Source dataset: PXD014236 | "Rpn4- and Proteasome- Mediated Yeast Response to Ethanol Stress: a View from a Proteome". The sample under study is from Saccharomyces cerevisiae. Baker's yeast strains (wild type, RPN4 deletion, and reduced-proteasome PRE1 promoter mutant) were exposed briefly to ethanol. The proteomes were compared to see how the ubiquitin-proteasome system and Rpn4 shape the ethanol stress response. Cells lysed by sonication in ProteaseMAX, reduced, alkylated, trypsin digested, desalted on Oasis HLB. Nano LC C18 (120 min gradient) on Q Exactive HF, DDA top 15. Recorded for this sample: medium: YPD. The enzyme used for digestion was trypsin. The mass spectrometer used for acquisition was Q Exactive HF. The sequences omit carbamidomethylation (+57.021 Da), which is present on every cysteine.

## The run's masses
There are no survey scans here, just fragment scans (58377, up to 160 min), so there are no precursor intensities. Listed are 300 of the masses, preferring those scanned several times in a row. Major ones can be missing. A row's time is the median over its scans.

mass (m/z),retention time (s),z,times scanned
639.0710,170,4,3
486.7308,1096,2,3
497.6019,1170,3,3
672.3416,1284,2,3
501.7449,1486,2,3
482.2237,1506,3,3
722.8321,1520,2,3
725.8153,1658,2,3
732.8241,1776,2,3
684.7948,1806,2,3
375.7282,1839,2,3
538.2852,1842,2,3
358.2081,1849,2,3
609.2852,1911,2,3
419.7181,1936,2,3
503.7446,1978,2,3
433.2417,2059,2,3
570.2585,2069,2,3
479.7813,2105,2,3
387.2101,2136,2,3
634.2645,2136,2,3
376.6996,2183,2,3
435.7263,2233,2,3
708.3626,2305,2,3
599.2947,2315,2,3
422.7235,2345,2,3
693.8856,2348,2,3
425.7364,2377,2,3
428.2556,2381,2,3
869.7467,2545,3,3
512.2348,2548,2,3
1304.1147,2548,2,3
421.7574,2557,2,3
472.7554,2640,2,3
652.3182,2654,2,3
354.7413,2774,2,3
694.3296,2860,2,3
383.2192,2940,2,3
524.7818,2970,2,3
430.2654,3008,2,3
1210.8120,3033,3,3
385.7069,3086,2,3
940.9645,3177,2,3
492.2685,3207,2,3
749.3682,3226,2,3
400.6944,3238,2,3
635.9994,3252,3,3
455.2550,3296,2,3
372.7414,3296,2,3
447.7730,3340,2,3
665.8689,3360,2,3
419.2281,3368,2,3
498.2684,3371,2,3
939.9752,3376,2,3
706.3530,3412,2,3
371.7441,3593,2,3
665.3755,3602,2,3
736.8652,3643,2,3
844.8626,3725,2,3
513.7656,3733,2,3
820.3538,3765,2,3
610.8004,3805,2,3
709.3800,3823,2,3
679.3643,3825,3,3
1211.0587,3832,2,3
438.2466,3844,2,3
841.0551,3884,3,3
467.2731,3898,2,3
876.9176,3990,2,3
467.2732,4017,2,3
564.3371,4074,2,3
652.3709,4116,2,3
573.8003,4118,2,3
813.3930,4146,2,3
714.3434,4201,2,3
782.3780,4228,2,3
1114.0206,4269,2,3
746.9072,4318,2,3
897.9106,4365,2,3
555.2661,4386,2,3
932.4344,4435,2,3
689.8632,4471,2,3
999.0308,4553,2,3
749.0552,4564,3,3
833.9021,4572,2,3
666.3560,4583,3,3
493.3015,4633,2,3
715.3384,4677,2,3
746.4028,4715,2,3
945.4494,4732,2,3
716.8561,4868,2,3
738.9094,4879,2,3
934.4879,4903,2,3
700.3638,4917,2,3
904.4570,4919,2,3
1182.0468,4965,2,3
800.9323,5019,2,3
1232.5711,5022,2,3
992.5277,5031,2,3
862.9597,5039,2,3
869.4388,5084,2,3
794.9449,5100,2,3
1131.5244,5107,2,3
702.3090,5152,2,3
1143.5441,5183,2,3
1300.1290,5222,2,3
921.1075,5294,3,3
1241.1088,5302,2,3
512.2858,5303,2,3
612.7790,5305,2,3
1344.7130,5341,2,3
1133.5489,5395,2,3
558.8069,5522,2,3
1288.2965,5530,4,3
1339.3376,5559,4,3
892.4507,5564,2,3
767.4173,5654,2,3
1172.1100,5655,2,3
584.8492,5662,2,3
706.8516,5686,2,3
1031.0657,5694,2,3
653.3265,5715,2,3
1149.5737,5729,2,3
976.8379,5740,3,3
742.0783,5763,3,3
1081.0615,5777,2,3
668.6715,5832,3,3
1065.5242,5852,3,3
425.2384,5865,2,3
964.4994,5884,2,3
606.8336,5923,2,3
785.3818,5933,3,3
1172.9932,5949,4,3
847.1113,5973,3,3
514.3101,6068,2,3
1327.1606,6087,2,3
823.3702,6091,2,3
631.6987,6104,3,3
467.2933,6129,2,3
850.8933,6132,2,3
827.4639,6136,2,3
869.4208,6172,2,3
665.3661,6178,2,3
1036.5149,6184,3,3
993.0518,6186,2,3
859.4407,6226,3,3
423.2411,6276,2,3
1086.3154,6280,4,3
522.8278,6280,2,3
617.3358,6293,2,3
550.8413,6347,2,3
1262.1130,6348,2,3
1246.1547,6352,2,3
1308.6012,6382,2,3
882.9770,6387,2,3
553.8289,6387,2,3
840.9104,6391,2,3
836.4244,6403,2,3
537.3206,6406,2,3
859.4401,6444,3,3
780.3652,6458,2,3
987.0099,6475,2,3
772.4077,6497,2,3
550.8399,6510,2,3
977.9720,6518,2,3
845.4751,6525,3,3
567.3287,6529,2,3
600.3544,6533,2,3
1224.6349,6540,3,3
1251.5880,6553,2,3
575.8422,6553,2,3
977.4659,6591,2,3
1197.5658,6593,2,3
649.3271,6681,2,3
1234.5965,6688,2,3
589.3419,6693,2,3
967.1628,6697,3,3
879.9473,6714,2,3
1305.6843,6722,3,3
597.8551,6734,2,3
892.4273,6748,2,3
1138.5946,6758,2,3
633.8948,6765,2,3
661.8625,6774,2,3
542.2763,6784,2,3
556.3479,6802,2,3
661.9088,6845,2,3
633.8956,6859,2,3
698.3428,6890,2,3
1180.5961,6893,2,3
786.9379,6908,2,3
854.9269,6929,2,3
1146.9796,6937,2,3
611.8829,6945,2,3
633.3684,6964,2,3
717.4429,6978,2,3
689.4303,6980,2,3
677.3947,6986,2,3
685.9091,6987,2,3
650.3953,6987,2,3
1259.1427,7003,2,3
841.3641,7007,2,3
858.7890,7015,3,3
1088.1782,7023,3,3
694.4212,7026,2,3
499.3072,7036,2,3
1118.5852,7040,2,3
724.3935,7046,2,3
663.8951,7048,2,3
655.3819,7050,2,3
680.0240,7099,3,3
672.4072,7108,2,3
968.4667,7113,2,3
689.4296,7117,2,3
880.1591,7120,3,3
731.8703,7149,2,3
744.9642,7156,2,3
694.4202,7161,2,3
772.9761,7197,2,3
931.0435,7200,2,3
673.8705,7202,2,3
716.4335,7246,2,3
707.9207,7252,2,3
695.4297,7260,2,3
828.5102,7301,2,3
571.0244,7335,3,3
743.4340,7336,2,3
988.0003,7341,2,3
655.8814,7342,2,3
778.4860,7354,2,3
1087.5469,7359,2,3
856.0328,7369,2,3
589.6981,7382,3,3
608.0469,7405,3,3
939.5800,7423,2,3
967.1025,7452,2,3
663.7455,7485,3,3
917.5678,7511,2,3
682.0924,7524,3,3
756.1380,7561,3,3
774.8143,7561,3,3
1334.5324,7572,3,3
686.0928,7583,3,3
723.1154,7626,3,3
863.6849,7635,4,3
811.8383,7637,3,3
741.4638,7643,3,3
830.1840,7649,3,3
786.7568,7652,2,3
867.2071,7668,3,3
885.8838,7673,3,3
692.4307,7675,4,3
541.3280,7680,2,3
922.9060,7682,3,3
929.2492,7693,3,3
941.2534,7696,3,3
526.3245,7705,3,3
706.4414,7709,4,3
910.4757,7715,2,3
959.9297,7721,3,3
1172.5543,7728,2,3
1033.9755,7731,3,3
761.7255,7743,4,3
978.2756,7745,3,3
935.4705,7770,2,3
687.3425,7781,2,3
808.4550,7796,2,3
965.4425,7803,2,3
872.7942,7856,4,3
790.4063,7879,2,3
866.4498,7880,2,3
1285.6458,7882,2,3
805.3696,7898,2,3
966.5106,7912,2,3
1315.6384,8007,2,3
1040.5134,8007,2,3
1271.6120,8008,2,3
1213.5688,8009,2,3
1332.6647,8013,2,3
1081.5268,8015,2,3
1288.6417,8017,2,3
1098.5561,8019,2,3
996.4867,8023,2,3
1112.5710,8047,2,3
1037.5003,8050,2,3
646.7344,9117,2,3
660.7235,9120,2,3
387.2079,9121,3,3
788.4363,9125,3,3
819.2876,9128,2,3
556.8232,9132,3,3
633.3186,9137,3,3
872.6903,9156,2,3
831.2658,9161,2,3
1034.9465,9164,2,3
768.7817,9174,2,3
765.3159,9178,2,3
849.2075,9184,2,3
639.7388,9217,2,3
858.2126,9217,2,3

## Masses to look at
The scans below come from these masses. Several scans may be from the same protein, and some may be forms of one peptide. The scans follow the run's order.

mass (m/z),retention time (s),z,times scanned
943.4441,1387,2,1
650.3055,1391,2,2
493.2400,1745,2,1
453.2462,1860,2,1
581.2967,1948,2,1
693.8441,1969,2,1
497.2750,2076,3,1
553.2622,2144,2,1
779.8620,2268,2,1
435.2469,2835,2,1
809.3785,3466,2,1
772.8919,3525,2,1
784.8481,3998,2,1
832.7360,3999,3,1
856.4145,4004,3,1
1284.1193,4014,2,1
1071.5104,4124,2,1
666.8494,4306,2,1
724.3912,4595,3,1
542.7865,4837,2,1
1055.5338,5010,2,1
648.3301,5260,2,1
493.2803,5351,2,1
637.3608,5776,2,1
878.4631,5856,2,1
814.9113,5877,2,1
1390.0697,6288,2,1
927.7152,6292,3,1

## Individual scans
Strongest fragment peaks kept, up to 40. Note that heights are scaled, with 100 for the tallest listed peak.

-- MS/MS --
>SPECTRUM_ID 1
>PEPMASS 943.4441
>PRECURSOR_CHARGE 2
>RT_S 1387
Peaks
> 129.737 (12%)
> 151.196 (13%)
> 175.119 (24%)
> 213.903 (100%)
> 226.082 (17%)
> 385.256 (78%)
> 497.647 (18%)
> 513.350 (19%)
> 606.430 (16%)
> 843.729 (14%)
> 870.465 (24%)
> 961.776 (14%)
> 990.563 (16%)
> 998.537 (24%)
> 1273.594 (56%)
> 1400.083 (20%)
Leading candidate: IENQQCDQENNKPLR
Probability: 90%
Protein: Peptidyl-prolyl cis-trans isomerase CPR6 (CPR6, P53691)
Peak labels:
| m/z | ion |
|---|---|
| 175.119 | y1+ |
| 385.256 | y3+ |
| 513.350 | y4+ |
| 998.537 | y8+ |
| 1273.594 | y10+ |

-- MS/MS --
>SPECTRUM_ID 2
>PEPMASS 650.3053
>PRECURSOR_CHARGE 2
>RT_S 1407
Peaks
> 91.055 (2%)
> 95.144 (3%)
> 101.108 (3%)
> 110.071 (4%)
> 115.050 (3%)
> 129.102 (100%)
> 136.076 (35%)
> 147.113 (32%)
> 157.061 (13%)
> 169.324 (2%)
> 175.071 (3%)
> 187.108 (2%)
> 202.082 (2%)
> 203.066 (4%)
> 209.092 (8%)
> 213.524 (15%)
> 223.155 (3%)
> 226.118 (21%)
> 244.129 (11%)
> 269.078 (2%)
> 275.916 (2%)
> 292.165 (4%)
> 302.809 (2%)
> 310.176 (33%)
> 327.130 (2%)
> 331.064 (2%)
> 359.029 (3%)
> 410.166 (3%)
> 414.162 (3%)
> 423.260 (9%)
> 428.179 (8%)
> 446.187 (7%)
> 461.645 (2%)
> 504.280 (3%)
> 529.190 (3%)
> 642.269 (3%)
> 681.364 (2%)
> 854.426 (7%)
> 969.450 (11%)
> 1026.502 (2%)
Leading candidate: SDKDSNETLYK
Probability: 99%
Protein: Saccharolysin (PRD1, P25375)
Peak labels:
| m/z | ion |
|---|---|
| 101.108 | immonium K |
| 129.102 | y1-H2O+ |
| 136.076 | immonium Y |
| 147.113 | y1+ |
| 175.071 | a2+ |
| 203.066 | b2+ |
| 292.165 | y2-H2O+ |
| 310.176 | y2+ |
| 423.260 | y3+ |
| 428.179 | b4-H2O+ |
| 446.187 | b4+ |
| 854.426 | y7+ |
| 969.450 | y8+ |

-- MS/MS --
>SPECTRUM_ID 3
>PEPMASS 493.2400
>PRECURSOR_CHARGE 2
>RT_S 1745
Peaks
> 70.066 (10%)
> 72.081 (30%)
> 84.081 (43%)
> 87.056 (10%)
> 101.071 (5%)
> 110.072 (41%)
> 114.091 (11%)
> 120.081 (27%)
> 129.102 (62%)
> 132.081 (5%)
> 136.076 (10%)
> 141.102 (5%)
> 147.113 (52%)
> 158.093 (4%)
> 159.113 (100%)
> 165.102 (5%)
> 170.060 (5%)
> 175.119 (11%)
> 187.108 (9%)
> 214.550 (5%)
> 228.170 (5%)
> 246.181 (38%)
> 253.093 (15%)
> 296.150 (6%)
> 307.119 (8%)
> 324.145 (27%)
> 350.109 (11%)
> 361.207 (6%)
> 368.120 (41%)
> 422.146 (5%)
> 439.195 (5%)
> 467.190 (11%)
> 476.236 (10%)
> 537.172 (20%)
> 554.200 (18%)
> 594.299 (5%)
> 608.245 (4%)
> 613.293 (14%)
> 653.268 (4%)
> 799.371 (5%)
Leading candidate: SVWHDDVK
Probability: 99%
Protein: Saccharolysin (PRD1, P25375)
Peak labels:
| m/z | ion |
|---|---|
| 72.081 | immonium V |
| 84.081 | immonium K-NH3 |
| 110.072 | immonium H |
| 129.102 | y1-H2O+ |
| 147.113 | y1+ |
| 159.113 | a2+ |
| 187.108 | b2+ |
| 228.170 | y2-H2O+ |
| 246.181 | y2+ |
| 253.093 | int(HD) |
| 296.150 | int(WH-CO) |
| 324.145 | int(WH) |
| 361.207 | y3+ |
| 368.120 | int(HDD) |
| 467.190 | int(HDDV) |
| 476.236 | y4+ |
| 554.200 | int(WHDD) |
| 613.293 | y5+ |
| 799.371 | y6+ |

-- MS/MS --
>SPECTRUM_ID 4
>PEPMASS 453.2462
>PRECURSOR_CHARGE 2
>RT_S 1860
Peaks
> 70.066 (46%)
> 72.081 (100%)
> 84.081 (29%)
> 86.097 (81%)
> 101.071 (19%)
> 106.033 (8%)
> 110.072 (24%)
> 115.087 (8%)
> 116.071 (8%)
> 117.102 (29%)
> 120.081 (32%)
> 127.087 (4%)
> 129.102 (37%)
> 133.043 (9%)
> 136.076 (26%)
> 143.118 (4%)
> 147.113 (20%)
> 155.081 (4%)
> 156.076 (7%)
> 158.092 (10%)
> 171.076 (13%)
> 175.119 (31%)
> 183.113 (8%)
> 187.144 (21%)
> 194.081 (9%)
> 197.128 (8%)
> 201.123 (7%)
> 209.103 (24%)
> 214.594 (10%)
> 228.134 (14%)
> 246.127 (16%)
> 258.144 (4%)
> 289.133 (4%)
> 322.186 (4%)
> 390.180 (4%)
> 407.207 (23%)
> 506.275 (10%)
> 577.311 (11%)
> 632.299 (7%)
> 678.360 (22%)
Leading candidate: VQTAVTMR
Probability: 99%
Protein: Vacuolar protein-sorting-associated protein 46 (DID2, P69771)
Peak labels:
| m/z | ion |
|---|---|
| 72.081 | immonium V |
| 101.071 | immonium Q |
| 158.092 | y1-NH3+ |
| 175.119 | y1+ |
| 228.134 | b2+ |
| 289.133 | y2-NH3+ |
| 390.180 | y3-NH3+ |
| 407.207 | y3+ |
| 506.275 | y4+ |
| 577.311 | y5+ |
| 678.360 | y6+ |

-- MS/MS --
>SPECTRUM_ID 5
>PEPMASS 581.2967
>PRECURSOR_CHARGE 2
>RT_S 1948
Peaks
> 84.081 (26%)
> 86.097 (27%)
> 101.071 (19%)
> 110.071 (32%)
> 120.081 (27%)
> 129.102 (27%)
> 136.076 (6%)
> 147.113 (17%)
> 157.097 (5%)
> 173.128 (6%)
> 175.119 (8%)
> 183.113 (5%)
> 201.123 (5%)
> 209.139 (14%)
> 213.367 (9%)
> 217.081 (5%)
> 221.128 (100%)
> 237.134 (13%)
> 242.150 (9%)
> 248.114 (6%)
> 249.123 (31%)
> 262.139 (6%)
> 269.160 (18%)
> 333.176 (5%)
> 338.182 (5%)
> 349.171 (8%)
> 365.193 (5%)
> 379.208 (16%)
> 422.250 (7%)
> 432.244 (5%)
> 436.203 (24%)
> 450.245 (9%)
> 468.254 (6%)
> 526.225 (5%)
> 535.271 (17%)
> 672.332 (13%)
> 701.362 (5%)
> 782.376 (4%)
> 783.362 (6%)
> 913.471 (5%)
Leading candidate: TFLQHVSSDK
Probability: 99%
Protein: Saccharolysin (PRD1, P25375)
Peak labels:
| m/z | ion |
|---|---|
| 84.081 | immonium K-NH3 |
| 86.097 | immonium L/I |
| 101.071 | immonium Q |
| 110.071 | immonium H |
| 120.081 | immonium F |
| 129.102 | y1-H2O+ |
| 147.113 | y1+ |
| 209.139 | int(HV-CO) |
| 221.128 | a2+ |
| 237.134 | int(HV) |
| 242.150 | int(LQ) |
| 249.123 | b2+ |
| 262.139 | y2+ |
| 349.171 | y3+ |
| 365.193 | int(QHV) |
| 379.208 | int(LQH) |
| 436.203 | y4+ |
| 535.271 | y5+ |
| 672.332 | y6+ |
| 782.376 | y7-H2O+ |
| 783.362 | y7-NH3+ |
| 913.471 | y8+ |

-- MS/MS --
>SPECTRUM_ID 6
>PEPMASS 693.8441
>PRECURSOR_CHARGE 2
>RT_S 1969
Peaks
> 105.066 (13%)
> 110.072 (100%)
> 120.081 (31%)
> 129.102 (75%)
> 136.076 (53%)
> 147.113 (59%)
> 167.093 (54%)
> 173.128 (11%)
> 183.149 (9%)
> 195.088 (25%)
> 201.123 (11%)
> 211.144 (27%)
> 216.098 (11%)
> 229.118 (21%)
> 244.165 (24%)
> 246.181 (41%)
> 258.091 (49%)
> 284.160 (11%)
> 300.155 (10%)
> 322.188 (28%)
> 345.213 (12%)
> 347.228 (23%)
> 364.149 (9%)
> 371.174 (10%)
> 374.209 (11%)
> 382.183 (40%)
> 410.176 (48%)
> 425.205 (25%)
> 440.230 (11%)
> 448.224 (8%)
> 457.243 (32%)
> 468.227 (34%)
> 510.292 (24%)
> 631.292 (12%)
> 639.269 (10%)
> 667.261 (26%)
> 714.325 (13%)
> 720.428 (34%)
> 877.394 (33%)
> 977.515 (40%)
Leading candidate: SQGHPCPLYTVK
Probability: 99%
Protein: Ferulic acid decarboxylase 1 (FDC1, Q03034)
Peak labels:
| m/z | ion |
|---|---|
| 110.072 | immonium H |
| 129.102 | y1-H2O+ |
| 136.076 | immonium Y |
| 147.113 | y1+ |
| 167.093 | int(GH-CO) |
| 173.128 | int(TV-CO) |
| 183.149 | int(PL-CO) |
| 195.088 | int(GH) |
| 201.123 | int(TV) |
| 211.144 | int(PL) |
| 216.098 | b2+ |
| 246.181 | y2+ |
| 258.091 | int(PC) |
| 347.228 | y3+ |
| 371.174 | int(CPL) |
| 374.209 | int(PLY) |
| 382.183 | a4+ |
| 410.176 | b4+ |
| 468.227 | int(PCPL) |
| 510.292 | y4+ |
| 631.292 | int(PCPLY) |
| 639.269 | a6+ |
| 667.261 | b6+ |
| 720.428 | y6+ |
| 877.394 | b8+ |
| 977.515 | y8+ |

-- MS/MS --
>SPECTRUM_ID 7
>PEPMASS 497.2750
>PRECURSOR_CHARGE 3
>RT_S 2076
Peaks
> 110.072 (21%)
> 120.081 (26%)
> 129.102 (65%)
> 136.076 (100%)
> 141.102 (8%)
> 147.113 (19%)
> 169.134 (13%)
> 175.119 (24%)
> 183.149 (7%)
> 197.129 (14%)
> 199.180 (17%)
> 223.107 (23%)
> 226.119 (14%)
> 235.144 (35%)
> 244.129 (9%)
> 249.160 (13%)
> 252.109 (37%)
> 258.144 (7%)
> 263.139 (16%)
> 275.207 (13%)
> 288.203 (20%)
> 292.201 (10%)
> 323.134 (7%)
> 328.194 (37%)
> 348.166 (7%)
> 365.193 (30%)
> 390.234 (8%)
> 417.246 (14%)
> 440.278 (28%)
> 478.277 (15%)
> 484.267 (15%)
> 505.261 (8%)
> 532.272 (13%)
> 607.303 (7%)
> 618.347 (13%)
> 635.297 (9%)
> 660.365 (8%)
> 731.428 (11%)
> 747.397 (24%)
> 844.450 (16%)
Leading candidate: NHILPAPSKDEIR
Probability: 99%
Protein: Heterogeneous nuclear rnp K-like protein 2 (HEK2, P38199)
Peak labels:
| m/z | ion |
|---|---|
| 110.072 | immonium H |
| 175.119 | y1+ |
| 252.109 | b2+ |
| 288.203 | y2+ |
| 348.166 | b3-NH3+ |
| 365.193 | b3+ |
| 417.246 | y3+ |
| 478.277 | b4+ |
| 532.272 | y4+ |
| 660.365 | y5+ |
| 747.397 | y6+ |
| 844.450 | y7+ |

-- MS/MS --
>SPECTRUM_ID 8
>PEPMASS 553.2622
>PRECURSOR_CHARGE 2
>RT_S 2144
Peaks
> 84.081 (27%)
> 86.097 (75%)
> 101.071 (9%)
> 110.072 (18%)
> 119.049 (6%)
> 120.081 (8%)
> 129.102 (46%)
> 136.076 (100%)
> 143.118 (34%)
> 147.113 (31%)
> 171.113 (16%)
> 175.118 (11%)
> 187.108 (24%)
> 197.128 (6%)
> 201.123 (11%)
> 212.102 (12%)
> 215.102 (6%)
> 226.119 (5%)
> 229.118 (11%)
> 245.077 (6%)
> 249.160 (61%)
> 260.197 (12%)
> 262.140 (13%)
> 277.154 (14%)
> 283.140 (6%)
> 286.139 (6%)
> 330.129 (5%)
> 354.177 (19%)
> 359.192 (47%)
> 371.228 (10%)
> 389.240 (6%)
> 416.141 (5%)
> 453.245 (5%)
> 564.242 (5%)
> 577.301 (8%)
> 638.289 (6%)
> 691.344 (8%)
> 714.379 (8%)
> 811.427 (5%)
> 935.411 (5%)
Leading candidate: VADENGMELK
Probability: 99%
Protein: Vacuolar protein-sorting-associated protein 46 (DID2, P69771)
Peak labels:
| m/z | ion |
|---|---|
| 84.081 | immonium K-NH3 |
| 86.097 | immonium L/I |
| 129.102 | y1-H2O+ |
| 143.118 | a2+ |
| 147.113 | y1+ |
| 171.113 | b2+ |
| 260.197 | y2+ |
| 286.139 | b3+ |
| 371.228 | y3-H2O+ |
| 389.240 | y3+ |
| 416.141 | int(DENG) |
| 577.301 | y5+ |
| 691.344 | y6+ |
| 935.411 | y8+ |

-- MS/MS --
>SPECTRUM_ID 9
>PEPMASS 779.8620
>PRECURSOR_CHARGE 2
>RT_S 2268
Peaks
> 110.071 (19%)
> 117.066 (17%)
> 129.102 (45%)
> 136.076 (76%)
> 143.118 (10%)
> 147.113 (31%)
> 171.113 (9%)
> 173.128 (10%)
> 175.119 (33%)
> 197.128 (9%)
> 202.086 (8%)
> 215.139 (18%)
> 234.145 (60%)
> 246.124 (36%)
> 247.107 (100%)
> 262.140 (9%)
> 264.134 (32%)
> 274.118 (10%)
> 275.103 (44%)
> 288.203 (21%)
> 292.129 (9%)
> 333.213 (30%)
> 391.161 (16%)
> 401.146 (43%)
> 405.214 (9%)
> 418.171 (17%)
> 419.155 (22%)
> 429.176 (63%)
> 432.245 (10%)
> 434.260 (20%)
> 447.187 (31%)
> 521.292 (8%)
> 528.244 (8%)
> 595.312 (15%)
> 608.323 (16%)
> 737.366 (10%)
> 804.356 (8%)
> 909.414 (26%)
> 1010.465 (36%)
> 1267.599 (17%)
Leading candidate: QYGSITGDESSTVSK
Probability: 99%
Protein: mRNA cap guanine-N(7) methyltransferase (ABD1, P32783)
Peak labels:
| m/z | ion |
|---|---|
| 129.102 | y1-H2O+ |
| 136.076 | immonium Y |
| 147.113 | y1+ |
| 197.128 | int(IT-H2O) |
| 215.139 | int(IT) |
| 234.145 | y2+ |
| 264.134 | a2+ |
| 274.118 | b2-H2O+ |
| 275.103 | b2-NH3+ |
| 292.129 | b2+ |
| 333.213 | y3+ |
| 418.171 | b4-H2O+ |
| 419.155 | b4-NH3+ |
| 434.260 | y4+ |
| 521.292 | y5+ |
| 608.323 | y6+ |
| 737.366 | y7+ |
| 804.356 | b8-H2O+ |
| 909.414 | y9+ |
| 1010.465 | y10+ |
| 1267.599 | y13+ |

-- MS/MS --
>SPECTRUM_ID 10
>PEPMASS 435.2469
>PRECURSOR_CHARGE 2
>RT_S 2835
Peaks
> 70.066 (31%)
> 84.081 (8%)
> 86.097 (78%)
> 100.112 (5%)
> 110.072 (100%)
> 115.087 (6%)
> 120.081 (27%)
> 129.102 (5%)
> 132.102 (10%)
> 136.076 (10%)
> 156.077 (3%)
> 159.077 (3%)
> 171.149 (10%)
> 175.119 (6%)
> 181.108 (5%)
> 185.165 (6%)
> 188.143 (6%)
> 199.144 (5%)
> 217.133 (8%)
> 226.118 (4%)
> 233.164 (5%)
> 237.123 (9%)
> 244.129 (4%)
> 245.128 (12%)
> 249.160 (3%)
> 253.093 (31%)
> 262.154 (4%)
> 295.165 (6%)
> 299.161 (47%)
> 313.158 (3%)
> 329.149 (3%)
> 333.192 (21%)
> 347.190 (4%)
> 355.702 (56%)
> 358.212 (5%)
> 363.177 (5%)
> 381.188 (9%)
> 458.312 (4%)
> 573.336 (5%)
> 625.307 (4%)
Leading candidate: unknown

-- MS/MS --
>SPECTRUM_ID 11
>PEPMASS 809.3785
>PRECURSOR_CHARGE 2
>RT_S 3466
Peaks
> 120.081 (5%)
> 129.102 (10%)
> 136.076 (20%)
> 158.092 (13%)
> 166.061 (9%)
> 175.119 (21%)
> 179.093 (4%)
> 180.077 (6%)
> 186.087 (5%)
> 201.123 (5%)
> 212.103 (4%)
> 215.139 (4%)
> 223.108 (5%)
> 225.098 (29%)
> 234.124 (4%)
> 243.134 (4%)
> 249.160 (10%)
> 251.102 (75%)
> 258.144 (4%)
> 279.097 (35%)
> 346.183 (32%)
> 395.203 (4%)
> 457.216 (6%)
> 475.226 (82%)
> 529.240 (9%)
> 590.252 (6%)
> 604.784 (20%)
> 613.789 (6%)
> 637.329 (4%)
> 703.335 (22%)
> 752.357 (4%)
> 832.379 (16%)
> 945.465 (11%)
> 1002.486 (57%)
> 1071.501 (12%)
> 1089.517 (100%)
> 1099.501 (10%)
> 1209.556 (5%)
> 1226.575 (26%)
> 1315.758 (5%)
Leading candidate: DYIHSGLELDEGNR
Probability: 99%
Protein: Saccharolysin (PRD1, P25375)
Peak labels:
| m/z | ion |
|---|---|
| 136.076 | immonium Y |
| 158.092 | y1-NH3+ |
| 175.119 | y1+ |
| 215.139 | int(LE-CO) |
| 225.098 | int(HS) |
| 243.134 | int(LE) |
| 251.102 | a2+ |
| 258.144 | int(SGL) |
| 279.097 | b2+ |
| 346.183 | y3+ |
| 395.203 | int(IHSG) |
| 457.216 | y4-H2O+ |
| 475.226 | y4+ |
| 529.240 | b4+ |
| 590.252 | y5+ |
| 604.784 | y11-H2O++ |
| 613.789 | y11++ |
| 703.335 | y6+ |
| 832.379 | y7+ |
| 945.465 | y8+ |
| 1002.486 | y9+ |
| 1071.501 | y10-H2O+ |
| 1089.517 | y10+ |
| 1209.556 | y11-NH3+ |
| 1226.575 | y11+ |

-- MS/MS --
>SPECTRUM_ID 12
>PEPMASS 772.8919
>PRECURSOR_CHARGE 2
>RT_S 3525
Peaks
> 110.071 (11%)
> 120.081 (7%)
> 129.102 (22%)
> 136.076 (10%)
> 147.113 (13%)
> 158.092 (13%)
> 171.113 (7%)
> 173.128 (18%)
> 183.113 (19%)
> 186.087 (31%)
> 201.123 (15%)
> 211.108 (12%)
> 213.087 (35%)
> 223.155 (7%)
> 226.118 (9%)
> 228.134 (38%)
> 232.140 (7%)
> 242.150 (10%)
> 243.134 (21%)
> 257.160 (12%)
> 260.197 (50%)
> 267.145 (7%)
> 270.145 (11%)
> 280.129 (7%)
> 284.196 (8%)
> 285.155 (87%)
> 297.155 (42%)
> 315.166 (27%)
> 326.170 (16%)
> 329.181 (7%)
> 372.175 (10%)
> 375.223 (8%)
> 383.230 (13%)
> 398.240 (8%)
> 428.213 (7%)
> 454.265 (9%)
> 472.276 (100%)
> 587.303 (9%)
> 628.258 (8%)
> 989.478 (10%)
Leading candidate: LNSLQSSDIDPDLK
Probability: 99%
Protein: V-type proton ATPase subunit d (VMA6, P32366)
Peak labels:
| m/z | ion |
|---|---|
| 129.102 | y1-H2O+ |
| 147.113 | y1+ |
| 173.128 | int(SL-CO) |
| 183.113 | int(SL-H2O) |
| 201.123 | int(SL) |
| 211.108 | b2-NH3+ |
| 213.087 | int(DP) |
| 228.134 | b2+ |
| 242.150 | int(LQ) |
| 260.197 | y2+ |
| 297.155 | b3-H2O+ |
| 315.166 | b3+ |
| 326.170 | int(IDP) |
| 329.181 | int(SLQ) |
| 375.223 | y3+ |
| 454.265 | y4-H2O+ |
| 472.276 | y4+ |
| 587.303 | y5+ |
| 989.478 | y9+ |

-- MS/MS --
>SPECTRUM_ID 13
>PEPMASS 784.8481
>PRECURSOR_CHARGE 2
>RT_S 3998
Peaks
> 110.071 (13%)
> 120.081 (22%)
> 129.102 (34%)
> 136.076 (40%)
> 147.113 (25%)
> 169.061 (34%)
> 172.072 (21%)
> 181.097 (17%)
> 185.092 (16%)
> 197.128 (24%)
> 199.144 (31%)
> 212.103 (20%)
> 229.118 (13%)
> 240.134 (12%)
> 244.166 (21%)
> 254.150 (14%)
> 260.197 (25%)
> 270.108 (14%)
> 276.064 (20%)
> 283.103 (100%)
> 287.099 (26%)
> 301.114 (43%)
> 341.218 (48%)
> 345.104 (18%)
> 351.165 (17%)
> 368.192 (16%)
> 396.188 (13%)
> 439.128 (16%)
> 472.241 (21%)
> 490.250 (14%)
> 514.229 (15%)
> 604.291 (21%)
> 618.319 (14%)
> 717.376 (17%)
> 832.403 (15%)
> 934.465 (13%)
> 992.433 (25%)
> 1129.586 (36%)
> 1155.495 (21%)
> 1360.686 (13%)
Leading candidate: EGNLYCDLNDDLK
Probability: 99%
Protein: Actin-like protein ARP8 (ARP8, Q12386)
Peak labels:
| m/z | ion |
|---|---|
| 129.102 | y1-H2O+ |
| 136.076 | immonium Y |
| 147.113 | y1+ |
| 169.061 | b2-H2O+ |
| 172.072 | int(GN) |
| 229.118 | int(DL) |
| 260.197 | y2+ |
| 276.064 | int(CD) |
| 283.103 | b3-H2O+ |
| 301.114 | b3+ |
| 345.104 | int(NDD) |
| 396.188 | b4-H2O+ |
| 439.128 | int(YCD) |
| 472.241 | y4-H2O+ |
| 490.250 | y4+ |
| 604.291 | y5+ |
| 717.376 | y6+ |
| 832.403 | y7+ |
| 992.433 | y8+ |
| 1155.495 | y9+ |

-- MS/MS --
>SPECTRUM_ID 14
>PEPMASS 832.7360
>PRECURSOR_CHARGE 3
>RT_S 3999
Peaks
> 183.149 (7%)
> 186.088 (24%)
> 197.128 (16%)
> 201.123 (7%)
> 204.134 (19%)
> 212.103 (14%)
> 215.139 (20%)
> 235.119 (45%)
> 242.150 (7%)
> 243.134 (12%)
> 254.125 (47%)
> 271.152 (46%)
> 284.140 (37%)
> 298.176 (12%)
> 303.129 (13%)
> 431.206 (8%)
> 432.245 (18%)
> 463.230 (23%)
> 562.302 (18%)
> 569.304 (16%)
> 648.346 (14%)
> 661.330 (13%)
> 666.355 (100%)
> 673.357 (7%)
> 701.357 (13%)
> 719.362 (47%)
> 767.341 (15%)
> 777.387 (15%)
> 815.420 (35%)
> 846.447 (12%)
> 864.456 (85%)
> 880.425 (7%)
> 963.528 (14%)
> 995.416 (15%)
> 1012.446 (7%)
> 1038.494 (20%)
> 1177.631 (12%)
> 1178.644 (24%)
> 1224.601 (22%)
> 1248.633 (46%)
Leading candidate: NAGPNTNGSQAFITCVPTPHLDGK
Probability: 90%
Protein: Peptidyl-prolyl cis-trans isomerase CPR6 (CPR6, P53691)
Peak labels:
| m/z | ion |
|---|---|
| 186.088 | b2+ |
| 204.134 | y2+ |
| 298.176 | int(VPT) |
| 432.245 | y4+ |
| 463.230 | int(PHLD) |
| 569.304 | y5+ |
| 648.346 | y6-H2O+ |
| 661.330 | int(PTPHLD) |
| 666.355 | y6+ |
| 846.447 | y8-H2O+ |
| 864.456 | y8+ |
| 963.528 | y9+ |
| 995.416 | b11-NH3+ |
| 1012.446 | b11+ |
| 1224.601 | y11+ |

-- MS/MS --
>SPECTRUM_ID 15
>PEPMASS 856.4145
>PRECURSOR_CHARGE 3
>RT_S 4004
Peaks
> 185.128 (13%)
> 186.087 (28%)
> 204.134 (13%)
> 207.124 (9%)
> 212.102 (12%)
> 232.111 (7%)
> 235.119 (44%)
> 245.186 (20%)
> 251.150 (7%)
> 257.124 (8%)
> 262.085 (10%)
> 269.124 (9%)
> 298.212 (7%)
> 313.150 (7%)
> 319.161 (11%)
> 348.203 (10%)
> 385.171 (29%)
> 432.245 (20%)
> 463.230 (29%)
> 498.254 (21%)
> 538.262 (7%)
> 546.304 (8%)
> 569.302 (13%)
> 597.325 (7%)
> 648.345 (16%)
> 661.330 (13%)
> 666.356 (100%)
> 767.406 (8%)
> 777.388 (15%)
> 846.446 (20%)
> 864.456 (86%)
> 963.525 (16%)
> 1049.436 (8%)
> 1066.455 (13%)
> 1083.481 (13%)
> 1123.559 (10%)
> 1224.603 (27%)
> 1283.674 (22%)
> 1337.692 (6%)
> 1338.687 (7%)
Compared with scan 14, this peptide measures about 71.04 Da heavier. Recurring here: that scan's y2+, y4+, y5+, y6+, y8+, y9+ and y11+. Shifted by that mass: that scan's b2+ to 257.124 (b3+ here), b11+ to 1083.481 (b12+ here).
Leading candidate: ANAGPNTNGSQAFITCVPTPHLDGK
Probability: 99%
Protein: Peptidyl-prolyl cis-trans isomerase CPR6 (CPR6, P53691)
Peak labels:
| m/z | ion |
|---|---|
| 186.087 | b2+ |
| 204.134 | y2+ |
| 207.124 | int(PH-CO) |
| 212.102 | int(PN) |
| 235.119 | int(PH) |
| 251.150 | int(HL) |
| 257.124 | b3+ |
| 262.085 | int(TC) |
| 269.124 | int(GPN) |
| 313.150 | int(PNT) |
| 319.161 | y3+ |
| 348.203 | int(PHL) |
| 432.245 | y4+ |
| 463.230 | int(PHLD) |
| 546.304 | int(PTPHL) |
| 569.302 | y5+ |
| 648.345 | y6-H2O+ |
| 661.330 | int(PTPHLD) |
| 666.356 | y6+ |
| 767.406 | y7+ |
| 846.446 | y8-H2O+ |
| 864.456 | y8+ |
| 963.525 | y9+ |
| 1066.455 | b12-NH3+ |
| 1083.481 | b12+ |
| 1123.559 | y10+ |
| 1224.603 | y11+ |
| 1337.692 | y12+ |
| 1338.687 | y12+ 13C |

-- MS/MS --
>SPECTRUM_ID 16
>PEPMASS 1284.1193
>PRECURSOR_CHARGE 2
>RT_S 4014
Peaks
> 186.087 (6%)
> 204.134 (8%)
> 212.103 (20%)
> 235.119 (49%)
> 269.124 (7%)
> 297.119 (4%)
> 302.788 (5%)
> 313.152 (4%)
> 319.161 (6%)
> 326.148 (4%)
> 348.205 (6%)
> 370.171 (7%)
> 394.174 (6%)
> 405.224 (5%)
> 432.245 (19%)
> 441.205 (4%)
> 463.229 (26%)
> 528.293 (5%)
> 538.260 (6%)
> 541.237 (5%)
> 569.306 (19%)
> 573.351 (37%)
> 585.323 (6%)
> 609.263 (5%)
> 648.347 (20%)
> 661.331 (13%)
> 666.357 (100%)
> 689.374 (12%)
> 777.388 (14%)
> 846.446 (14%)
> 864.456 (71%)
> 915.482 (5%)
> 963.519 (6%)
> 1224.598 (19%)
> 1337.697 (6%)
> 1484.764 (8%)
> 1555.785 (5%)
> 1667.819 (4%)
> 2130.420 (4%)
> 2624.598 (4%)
Same neutral mass as scan 15, at another charge and at about the same time. The peaks in common include scan 15's y3+, y4+, y5+, y6+, y8+, y9+, y11+ and y12+.
Leading candidate: ANAGPNTNGSQAFITCVPTPHLDGK
Probability: 99%
Protein: Peptidyl-prolyl cis-trans isomerase CPR6 (CPR6, P53691)
Peak labels:
| m/z | ion |
|---|---|
| 186.087 | b2+ |
| 204.134 | y2+ |
| 212.103 | int(PN) |
| 235.119 | int(PH) |
| 269.124 | int(GPN) |
| 297.119 | b4-NH3+ |
| 313.152 | int(PNT) |
| 319.161 | y3+ |
| 348.205 | int(PHL) |
| 370.171 | int(GPNT) |
| 394.174 | b5-NH3+ |
| 432.245 | y4+ |
| 463.229 | int(PHLD) |
| 569.306 | y5+ |
| 609.263 | b7-NH3+ |
| 648.347 | y6-H2O+ |
| 661.331 | int(PTPHLD) |
| 666.357 | y6+ |
| 846.446 | y8-H2O+ |
| 864.456 | y8+ |
| 963.519 | y9+ |
| 1224.598 | y11+ |
| 1337.697 | y12+ |
| 1484.764 | y13+ |
| 1555.785 | y14+ |

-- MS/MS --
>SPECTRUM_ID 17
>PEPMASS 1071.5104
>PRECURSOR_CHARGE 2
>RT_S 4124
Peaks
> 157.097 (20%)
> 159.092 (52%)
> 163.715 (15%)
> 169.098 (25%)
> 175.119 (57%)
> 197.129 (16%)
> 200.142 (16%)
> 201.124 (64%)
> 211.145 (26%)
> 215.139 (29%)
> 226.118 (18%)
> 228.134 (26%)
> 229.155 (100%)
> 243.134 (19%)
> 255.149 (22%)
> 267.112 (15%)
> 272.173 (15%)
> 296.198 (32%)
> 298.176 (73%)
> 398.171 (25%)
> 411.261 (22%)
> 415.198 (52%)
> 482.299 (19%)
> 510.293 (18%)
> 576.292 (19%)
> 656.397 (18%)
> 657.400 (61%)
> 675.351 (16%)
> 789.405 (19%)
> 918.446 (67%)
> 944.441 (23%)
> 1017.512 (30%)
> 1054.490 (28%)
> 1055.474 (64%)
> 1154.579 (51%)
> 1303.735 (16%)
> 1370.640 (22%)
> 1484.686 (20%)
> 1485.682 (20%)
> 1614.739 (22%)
Leading candidate: WLDLENSEHVENVCLQR at M+1
Probability: 98%
Protein: Actin-like protein ARP8 (ARP8, Q12386)
Peak labels:
| m/z | ion |
|---|---|
| 159.092 | immonium W |
| 175.119 | y1+ |
| 272.173 | a2+ |
| 415.198 | b3+ |
| 576.292 | y4+ |
| 675.351 | y5+ |
| 789.405 | y6+ |
| 918.446 | y7+ |
| 1017.512 | y8+ |
| 1154.579 | y9+ |
| 1370.640 | y11+ |
| 1484.686 | y12+ |
| 1485.682 | y12+ 13C |

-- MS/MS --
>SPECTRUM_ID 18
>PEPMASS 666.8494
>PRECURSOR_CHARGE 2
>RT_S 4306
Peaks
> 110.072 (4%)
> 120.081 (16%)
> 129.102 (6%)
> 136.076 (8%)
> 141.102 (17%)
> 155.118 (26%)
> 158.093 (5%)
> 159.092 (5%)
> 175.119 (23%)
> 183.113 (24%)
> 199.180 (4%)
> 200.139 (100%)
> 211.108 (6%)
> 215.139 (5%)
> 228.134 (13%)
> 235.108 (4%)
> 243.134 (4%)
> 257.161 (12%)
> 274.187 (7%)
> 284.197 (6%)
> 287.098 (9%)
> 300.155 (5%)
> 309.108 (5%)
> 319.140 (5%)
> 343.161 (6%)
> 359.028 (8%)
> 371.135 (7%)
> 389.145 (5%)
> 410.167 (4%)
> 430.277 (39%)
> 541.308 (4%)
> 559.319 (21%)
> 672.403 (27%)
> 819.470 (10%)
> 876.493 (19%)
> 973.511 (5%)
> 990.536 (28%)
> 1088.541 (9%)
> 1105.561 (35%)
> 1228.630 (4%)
Leading candidate: NIDNGFIEGVVR
Probability: 99%
Protein: V-type proton ATPase subunit d (VMA6, P32366)
Peak labels:
| m/z | ion |
|---|---|
| 120.081 | immonium F |
| 158.093 | y1-NH3+ |
| 175.119 | y1+ |
| 200.139 | a2+ |
| 211.108 | b2-NH3+ |
| 215.139 | int(IE-CO) |
| 228.134 | b2+ |
| 243.134 | int(IE) |
| 257.161 | y2-NH3+ |
| 274.187 | y2+ |
| 287.098 | int(DNG) |
| 300.155 | int(IEG) |
| 319.140 | int(NGF) |
| 343.161 | b3+ |
| 430.277 | y4+ |
| 541.308 | y5-H2O+ |
| 559.319 | y5+ |
| 672.403 | y6+ |
| 819.470 | y7+ |
| 876.493 | y8+ |
| 973.511 | y9-NH3+ |
| 990.536 | y9+ |
| 1088.541 | y10-NH3+ |
| 1105.561 | y10+ |

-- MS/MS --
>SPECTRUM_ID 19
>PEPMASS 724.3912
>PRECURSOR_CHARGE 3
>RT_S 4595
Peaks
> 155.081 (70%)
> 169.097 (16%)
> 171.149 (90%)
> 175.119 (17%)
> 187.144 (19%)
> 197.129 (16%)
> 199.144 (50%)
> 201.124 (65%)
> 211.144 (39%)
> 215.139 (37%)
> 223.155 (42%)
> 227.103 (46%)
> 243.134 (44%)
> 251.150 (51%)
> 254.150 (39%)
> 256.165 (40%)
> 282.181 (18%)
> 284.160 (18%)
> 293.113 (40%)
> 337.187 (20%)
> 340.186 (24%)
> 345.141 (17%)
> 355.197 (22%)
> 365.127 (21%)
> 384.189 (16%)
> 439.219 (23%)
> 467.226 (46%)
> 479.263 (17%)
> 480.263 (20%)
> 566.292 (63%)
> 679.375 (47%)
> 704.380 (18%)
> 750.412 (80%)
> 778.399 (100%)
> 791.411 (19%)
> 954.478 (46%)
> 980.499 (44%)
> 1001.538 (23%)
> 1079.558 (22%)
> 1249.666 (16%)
Leading candidate: VTHEVIAPATVVYSSEDLLK
Probability: 90%
Protein: tRNA (uracil-O(2)-)-methyltransferase (TRM44, Q02648)
Peak labels:
| m/z | ion |
|---|---|
| 187.144 | y3++ |
| 201.124 | b2+ |
| 282.181 | int(IAP) |
| 340.186 | b6++ |
| 467.226 | b4+ |
| 479.263 | int(HEVI) |
| 566.292 | b5+ |
| 679.375 | b6+ |
| 704.380 | y6+ |
| 750.412 | b7+ |
| 791.411 | y7+ |
| 954.478 | y8+ |
| 1001.538 | b10-H2O+ |

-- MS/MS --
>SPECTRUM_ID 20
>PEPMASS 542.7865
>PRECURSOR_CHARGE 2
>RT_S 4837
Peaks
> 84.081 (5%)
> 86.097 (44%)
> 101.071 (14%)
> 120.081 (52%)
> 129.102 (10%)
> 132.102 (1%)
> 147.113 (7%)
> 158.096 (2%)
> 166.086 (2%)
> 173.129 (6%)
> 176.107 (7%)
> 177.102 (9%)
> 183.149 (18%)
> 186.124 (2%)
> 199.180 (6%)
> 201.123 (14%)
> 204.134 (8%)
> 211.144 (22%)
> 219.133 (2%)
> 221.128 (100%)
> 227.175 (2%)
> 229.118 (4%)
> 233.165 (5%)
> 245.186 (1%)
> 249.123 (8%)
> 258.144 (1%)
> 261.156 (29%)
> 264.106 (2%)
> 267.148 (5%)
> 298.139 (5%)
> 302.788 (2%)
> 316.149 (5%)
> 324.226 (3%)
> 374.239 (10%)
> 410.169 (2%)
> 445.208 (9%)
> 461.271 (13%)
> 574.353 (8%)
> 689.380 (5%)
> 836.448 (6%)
Leading candidate: TFFDISIGGK
Probability: 99%
Protein: Peptidyl-prolyl cis-trans isomerase CPR6 (CPR6, P53691)
Peak labels:
| m/z | ion |
|---|---|
| 84.081 | immonium K-NH3 |
| 86.097 | immonium L/I |
| 120.081 | immonium F |
| 129.102 | y1-H2O+ |
| 147.113 | y1+ |
| 173.129 | int(IS-CO) |
| 186.124 | y2-H2O+ |
| 201.123 | int(IS) |
| 204.134 | y2+ |
| 221.128 | a2+ |
| 229.118 | int(DI) |
| 249.123 | b2+ |
| 258.144 | int(SIG) |
| 261.156 | y3+ |
| 298.139 | int(DIS-H2O) |
| 316.149 | int(DIS) |
| 374.239 | y4+ |
| 410.169 | int(FFD) |
| 461.271 | y5+ |
| 574.353 | y6+ |
| 689.380 | y7+ |
| 836.448 | y8+ |

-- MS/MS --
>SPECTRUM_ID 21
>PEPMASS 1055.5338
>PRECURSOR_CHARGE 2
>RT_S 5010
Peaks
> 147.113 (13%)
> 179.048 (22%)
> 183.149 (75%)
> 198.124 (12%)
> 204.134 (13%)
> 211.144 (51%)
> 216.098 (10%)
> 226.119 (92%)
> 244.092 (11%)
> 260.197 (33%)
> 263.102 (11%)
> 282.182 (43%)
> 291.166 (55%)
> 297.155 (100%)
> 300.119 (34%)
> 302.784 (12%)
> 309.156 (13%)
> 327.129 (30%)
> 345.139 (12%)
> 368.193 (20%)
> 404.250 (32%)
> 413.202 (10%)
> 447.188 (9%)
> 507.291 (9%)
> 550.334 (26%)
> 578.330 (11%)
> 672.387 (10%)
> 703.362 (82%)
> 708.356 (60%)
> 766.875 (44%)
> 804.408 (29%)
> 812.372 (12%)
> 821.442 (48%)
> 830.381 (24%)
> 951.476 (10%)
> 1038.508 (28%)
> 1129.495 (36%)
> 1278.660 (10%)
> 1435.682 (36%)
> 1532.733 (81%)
Leading candidate: PIAPQAPPNWSFTPSDISGK
Probability: 99%
Protein: Saccharolysin (PRD1, P25375)
Peak labels:
| m/z | ion |
|---|---|
| 147.113 | y1+ |
| 183.149 | a2+ |
| 198.124 | int(PQ-CO) |
| 204.134 | y2+ |
| 211.144 | b2+ |
| 226.119 | int(PQ) |
| 282.182 | b3+ |
| 291.166 | y3+ |
| 297.155 | int(APQ) |
| 300.119 | int(PSD) |
| 309.156 | int(PPN) |
| 368.193 | int(APQA) |
| 404.250 | y4+ |
| 413.202 | int(PSDI) |
| 507.291 | b5+ |
| 550.334 | a6+ |
| 578.330 | b6+ |
| 703.362 | y7+ |
| 766.875 | y14++ |
| 804.408 | y8+ |
| 951.476 | y9+ |
| 1038.508 | y10+ |
| 1435.682 | y13+ |
| 1532.733 | y14+ |

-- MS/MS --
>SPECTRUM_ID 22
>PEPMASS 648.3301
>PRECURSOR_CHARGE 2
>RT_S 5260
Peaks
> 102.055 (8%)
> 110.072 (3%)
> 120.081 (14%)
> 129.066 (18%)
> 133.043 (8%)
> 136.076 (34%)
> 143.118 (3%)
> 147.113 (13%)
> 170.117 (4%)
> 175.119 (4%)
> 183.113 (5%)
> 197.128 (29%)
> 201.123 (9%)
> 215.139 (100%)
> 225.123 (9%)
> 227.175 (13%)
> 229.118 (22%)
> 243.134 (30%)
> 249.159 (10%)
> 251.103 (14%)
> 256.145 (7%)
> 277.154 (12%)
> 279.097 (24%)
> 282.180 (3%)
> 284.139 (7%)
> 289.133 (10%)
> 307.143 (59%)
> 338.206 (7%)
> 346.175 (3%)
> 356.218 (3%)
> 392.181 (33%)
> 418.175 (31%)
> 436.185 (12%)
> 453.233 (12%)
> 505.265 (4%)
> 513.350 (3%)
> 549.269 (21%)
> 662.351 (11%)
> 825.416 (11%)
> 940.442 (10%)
Leading candidate: EIIDYLLECK
Probability: 99%
Protein: Ferulic acid decarboxylase 1 (FDC1, Q03034)
Peak labels:
| m/z | ion |
|---|---|
| 102.055 | a1+ |
| 133.043 | immonium C(cam) |
| 136.076 | immonium Y |
| 147.113 | y1+ |
| 201.123 | int(ID-CO) |
| 215.139 | a2+ |
| 225.123 | b2-H2O+ |
| 227.175 | int(II) |
| 229.118 | int(ID) |
| 243.134 | b2+ |
| 249.159 | int(YL-CO) |
| 251.103 | int(DY-CO) |
| 277.154 | int(YL) |
| 279.097 | int(DY) |
| 289.133 | y2-H2O+ |
| 307.143 | y2+ |
| 338.206 | b3-H2O+ |
| 356.218 | b3+ |
| 392.181 | int(IDY) |
| 418.175 | y3-H2O+ |
| 436.185 | y3+ |
| 453.233 | b4-H2O+ |
| 505.265 | int(IIDY) |
| 549.269 | y4+ |
| 662.351 | y5+ |
| 825.416 | y6+ |
| 940.442 | y7+ |

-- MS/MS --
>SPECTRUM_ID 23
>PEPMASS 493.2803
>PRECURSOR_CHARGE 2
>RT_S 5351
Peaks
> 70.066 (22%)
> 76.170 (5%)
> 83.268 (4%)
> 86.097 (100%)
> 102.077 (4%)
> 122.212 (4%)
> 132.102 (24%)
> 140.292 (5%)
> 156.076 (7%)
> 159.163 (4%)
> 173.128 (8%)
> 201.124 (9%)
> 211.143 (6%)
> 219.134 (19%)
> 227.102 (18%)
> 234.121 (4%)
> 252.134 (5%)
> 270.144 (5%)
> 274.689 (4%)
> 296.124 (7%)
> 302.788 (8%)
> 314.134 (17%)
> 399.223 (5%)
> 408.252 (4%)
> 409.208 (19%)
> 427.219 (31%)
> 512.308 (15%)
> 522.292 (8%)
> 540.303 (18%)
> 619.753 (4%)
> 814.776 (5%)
Leading candidate: IPESLINSL
Probability: 99%
Protein: Saccharolysin (PRD1, P25375)
Peak labels:
| m/z | ion |
|---|---|
| 70.066 | immonium P |
| 86.097 | immonium L/I |
| 132.102 | y1+ |
| 201.124 | y2-H2O+ |
| 211.143 | b2+ |
| 219.134 | y2+ |
| 227.102 | int(PE) |
| 296.124 | int(PES-H2O) |
| 314.134 | int(PES) |
| 399.223 | a4+ |
| 409.208 | b4-H2O+ |
| 427.219 | b4+ |
| 512.308 | a5+ |
| 522.292 | b5-H2O+ |
| 540.303 | b5+ |

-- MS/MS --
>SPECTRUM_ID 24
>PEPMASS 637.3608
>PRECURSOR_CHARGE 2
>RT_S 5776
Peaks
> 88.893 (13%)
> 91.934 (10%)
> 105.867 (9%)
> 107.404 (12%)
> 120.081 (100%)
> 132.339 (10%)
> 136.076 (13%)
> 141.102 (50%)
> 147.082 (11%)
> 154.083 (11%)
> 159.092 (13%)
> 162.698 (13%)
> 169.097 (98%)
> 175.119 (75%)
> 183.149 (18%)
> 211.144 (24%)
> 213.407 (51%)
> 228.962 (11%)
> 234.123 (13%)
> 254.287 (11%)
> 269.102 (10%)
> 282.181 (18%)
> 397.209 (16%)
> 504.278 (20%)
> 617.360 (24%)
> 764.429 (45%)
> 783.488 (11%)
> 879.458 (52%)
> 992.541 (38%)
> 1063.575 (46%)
Leading candidate: IPALDFILTDR
Probability: 99%
Protein: Actin-like protein ARP8 (ARP8, Q12386)
Peak labels:
| m/z | ion |
|---|---|
| 120.081 | immonium F |
| 141.102 | int(PA-CO) |
| 169.097 | int(PA) |
| 175.119 | y1+ |
| 183.149 | a2+ |
| 211.144 | b2+ |
| 282.181 | b3+ |
| 397.209 | int(PALD) |
| 504.278 | y4+ |
| 617.360 | y5+ |
| 764.429 | y6+ |
| 879.458 | y7+ |
| 992.541 | y8+ |
| 1063.575 | y9+ |

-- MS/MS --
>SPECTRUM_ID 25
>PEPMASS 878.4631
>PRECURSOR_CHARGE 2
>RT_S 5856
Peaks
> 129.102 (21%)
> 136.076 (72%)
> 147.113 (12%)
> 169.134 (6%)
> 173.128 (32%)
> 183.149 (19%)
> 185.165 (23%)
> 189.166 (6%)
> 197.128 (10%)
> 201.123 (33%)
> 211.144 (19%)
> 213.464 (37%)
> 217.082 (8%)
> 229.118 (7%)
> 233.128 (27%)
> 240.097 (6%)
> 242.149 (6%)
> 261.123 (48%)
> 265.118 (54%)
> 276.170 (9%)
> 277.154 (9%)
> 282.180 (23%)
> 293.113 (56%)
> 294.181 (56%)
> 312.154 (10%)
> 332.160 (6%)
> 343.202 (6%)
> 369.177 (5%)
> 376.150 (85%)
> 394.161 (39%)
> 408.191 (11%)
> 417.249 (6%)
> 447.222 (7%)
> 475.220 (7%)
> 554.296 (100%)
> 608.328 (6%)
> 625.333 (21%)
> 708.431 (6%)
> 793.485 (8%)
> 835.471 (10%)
Leading candidate: YETVLVDTPLAPYFK
Probability: 99%
Protein: V-type proton ATPase subunit d (VMA6, P32366)
Peak labels:
| m/z | ion |
|---|---|
| 129.102 | y1-H2O+ |
| 136.076 | immonium Y |
| 147.113 | y1+ |
| 173.128 | int(TV-CO) |
| 183.149 | int(PL-CO) |
| 201.123 | int(TV) |
| 211.144 | int(PL) |
| 217.082 | int(DT) |
| 233.128 | int(PY-CO) |
| 261.123 | int(PY) |
| 265.118 | a2+ |
| 276.170 | y2-H2O+ |
| 277.154 | y2-NH3+ |
| 282.180 | int(PLA) |
| 293.113 | b2+ |
| 294.181 | y2+ |
| 332.160 | int(APY) |
| 376.150 | b3-H2O+ |
| 394.161 | b3+ |
| 408.191 | int(PYF) |
| 475.220 | b4-H2O+ |
| 554.296 | y4+ |
| 625.333 | y5+ |
| 835.471 | y7+ |

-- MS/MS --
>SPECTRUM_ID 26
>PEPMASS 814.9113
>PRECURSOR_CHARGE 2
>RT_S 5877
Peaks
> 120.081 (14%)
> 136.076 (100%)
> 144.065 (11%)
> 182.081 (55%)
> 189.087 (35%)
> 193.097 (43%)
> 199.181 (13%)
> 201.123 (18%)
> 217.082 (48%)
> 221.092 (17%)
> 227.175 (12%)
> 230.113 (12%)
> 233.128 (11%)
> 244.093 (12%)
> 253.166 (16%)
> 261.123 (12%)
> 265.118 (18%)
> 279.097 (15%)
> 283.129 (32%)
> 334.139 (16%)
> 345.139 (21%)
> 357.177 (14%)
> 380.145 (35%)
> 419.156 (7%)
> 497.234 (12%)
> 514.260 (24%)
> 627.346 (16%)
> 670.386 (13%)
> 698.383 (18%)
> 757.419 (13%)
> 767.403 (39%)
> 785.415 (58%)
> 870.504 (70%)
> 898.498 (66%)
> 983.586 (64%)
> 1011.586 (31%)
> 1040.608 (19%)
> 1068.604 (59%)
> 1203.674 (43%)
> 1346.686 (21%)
Leading candidate: LRDELASLLGYDTY
Probability: 99%
Protein: Saccharolysin (PRD1, P25375)
Peak labels:
| m/z | ion |
|---|---|
| 136.076 | immonium Y |
| 182.081 | y1+ |
| 189.087 | int(DT-CO) |
| 193.097 | int(GY-CO) |
| 199.181 | int(LL-CO) |
| 201.123 | int(SL) |
| 217.082 | int(DT) |
| 221.092 | int(GY) |
| 227.175 | int(LL) |
| 253.166 | b2-NH3+ |
| 265.118 | y2-H2O+ |
| 279.097 | int(YD) |
| 283.129 | y2+ |
| 380.145 | y3-H2O+ |
| 497.234 | b4-NH3+ |
| 514.260 | b4+ |
| 627.346 | b5+ |
| 670.386 | a6+ |
| 698.383 | b6+ |
| 757.419 | a7+ |
| 767.403 | b7-H2O+ |
| 785.415 | b7+ |
| 870.504 | a8+ |
| 898.498 | b8+ |
| 983.586 | a9+ |
| 1011.586 | b9+ |
| 1040.608 | a10+ |
| 1068.604 | b10+ |
| 1346.686 | b12+ |

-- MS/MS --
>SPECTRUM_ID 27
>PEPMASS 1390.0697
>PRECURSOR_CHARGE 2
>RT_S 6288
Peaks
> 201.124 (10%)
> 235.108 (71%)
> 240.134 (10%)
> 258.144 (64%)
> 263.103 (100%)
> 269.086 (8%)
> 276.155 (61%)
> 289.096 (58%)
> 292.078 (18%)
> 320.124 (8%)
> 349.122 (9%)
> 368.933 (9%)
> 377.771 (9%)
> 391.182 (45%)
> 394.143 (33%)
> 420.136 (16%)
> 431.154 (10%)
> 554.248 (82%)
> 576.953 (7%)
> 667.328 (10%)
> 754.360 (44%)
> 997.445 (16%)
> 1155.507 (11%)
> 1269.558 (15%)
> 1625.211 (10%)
Leading candidate: DFMCQFGDFTNFNGTGGESIYDEK
Probability: 90%
Protein: Peptidyl-prolyl cis-trans isomerase CPR6 (CPR6, P53691)
Peak labels:
| m/z | ion |
|---|---|
| 201.124 | int(SI) |
| 235.108 | a2+ |
| 258.144 | y2-H2O+ |
| 263.103 | b2+ |
| 276.155 | y2+ |
| 289.096 | int(CQ) |
| 292.078 | int(MC) |
| 320.124 | int(FGD) |
| 391.182 | y3+ |
| 394.143 | b3+ |
| 420.136 | int(MCQ) |
| 554.248 | y4+ |
| 667.328 | y5+ |
| 754.360 | y6+ |
| 997.445 | y9+ |
| 1155.507 | y11+ |
| 1269.558 | y12+ |

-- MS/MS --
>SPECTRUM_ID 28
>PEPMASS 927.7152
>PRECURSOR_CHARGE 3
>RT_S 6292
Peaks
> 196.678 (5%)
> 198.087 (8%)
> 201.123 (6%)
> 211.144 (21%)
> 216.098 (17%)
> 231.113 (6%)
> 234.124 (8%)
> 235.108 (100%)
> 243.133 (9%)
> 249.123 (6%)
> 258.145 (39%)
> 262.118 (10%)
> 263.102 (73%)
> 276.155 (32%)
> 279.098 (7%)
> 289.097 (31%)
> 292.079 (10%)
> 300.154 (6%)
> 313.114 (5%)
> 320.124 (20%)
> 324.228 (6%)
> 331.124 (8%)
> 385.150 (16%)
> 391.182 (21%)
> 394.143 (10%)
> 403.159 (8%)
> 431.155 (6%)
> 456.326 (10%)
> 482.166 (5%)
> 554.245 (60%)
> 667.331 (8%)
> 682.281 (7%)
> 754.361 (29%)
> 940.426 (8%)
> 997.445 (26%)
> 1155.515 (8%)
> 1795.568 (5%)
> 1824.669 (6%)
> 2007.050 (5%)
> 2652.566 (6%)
Leading candidate: DFMCQFGDFTNFNGTGGESIYDEK at M+2
Probability: 85%
Protein: Peptidyl-prolyl cis-trans isomerase CPR6 (CPR6, P53691)
Peak labels:
| m/z | ion |
|---|---|
| 198.087 | int(TN-H2O) |
| 201.123 | int(SI) |
| 216.098 | int(TN) |
| 231.113 | int(FT-H2O) |
| 234.124 | int(NF-CO) |
| 235.108 | a2+ |
| 249.123 | int(FT) |
| 258.145 | y2-H2O+ |
| 262.118 | int(NF) |
| 263.102 | b2+ |
| 276.155 | y2+ |
| 279.098 | int(YD) |
| 289.097 | int(CQ) |
| 292.079 | int(MC) |
| 320.124 | int(FGD) |
| 331.124 | int(GGES) |
| 391.182 | y3+ |
| 394.143 | b3+ |
| 554.245 | y4+ |
| 667.331 | y5+ |
| 754.361 | y6+ |
| 940.426 | y8+ |
| 997.445 | y9+ |
| 1155.515 | y11+ |

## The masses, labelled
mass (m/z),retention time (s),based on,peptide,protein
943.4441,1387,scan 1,IENQQCDQENNKPLR,CPR6
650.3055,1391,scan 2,SDKDSNETLYK,PRD1
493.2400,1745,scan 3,SVWHDDVK,PRD1
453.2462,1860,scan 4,VQTAVTMR,DID2
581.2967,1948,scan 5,TFLQHVSSDK,PRD1
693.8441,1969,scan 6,SQGHPCPLYTVK,FDC1
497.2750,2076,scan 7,NHILPAPSKDEIR,HEK2
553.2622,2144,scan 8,VADENGMELK,DID2
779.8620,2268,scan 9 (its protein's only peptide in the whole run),QYGSITGDESSTVSK,ABD1 (rests on one peptide)
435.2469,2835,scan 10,unlabelled,-
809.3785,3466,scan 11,DYIHSGLELDEGNR,PRD1
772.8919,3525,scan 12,LNSLQSSDIDPDLK,VMA6
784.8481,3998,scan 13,EGNLYCDLNDDLK,ARP8
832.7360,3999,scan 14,NAGPNTNGSQAFITCVPTPHLDGK,CPR6
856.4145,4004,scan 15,ANAGPNTNGSQAFITCVPTPHLDGK,CPR6
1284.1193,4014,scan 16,ANAGPNTNGSQAFITCVPTPHLDGK,CPR6
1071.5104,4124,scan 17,WLDLENSEHVENVCLQR at M+1,ARP8
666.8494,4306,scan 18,NIDNGFIEGVVR,VMA6
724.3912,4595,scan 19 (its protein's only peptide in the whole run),VTHEVIAPATVVYSSEDLLK,TRM44 (rests on one peptide)
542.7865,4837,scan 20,TFFDISIGGK,CPR6
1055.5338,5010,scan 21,PIAPQAPPNWSFTPSDISGK,PRD1
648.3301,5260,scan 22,EIIDYLLECK,FDC1
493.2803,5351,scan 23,IPESLINSL,PRD1
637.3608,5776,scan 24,IPALDFILTDR,ARP8
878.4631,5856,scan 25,YETVLVDTPLAPYFK,VMA6
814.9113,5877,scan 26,LRDELASLLGYDTY,PRD1
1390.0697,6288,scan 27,DFMCQFGDFTNFNGTGGESIYDEK,CPR6
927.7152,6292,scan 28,DFMCQFGDFTNFNGTGGESIYDEK at M+2,CPR6

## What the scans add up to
- Scans 1, 14, 15, 16, 20, 27 and 28: 5 peptides of Peptidyl-prolyl cis-trans isomerase CPR6 (CPR6, P53691). These scans cover residues 6-15, 68-91, 110-134 and 151-165 of its 371 residues.
- Scans 2, 3, 5, 11, 21, 23 and 26: 7 peptides of Saccharolysin (PRD1, P25375). These scans cover residues 34-53, 98-107, 165-178, 229-239, 284-297, 413-420 and 560-568 of its 712 residues.
- Scans 4 and 8: 2 peptides of Vacuolar protein-sorting-associated protein 46 (DID2, P69771). These scans cover residues 83-90 and 160-169 of its 204 residues.
- Scans 6 and 22: 2 peptides of Ferulic acid decarboxylase 1 (FDC1, Q03034). These scans cover residues 98-107 and 293-304 of its 503 residues.
- Scans 12, 18 and 25: 3 peptides of V-type proton ATPase subunit d (VMA6, P32366). These scans cover residues 7-18, 149-163 and 225-238 of its 345 residues.
- Scans 13, 17 and 24: 3 peptides of Actin-like protein ARP8 (ARP8, Q12386). These scans cover residues 301-317, 658-670 and 739-749 of its 881 residues.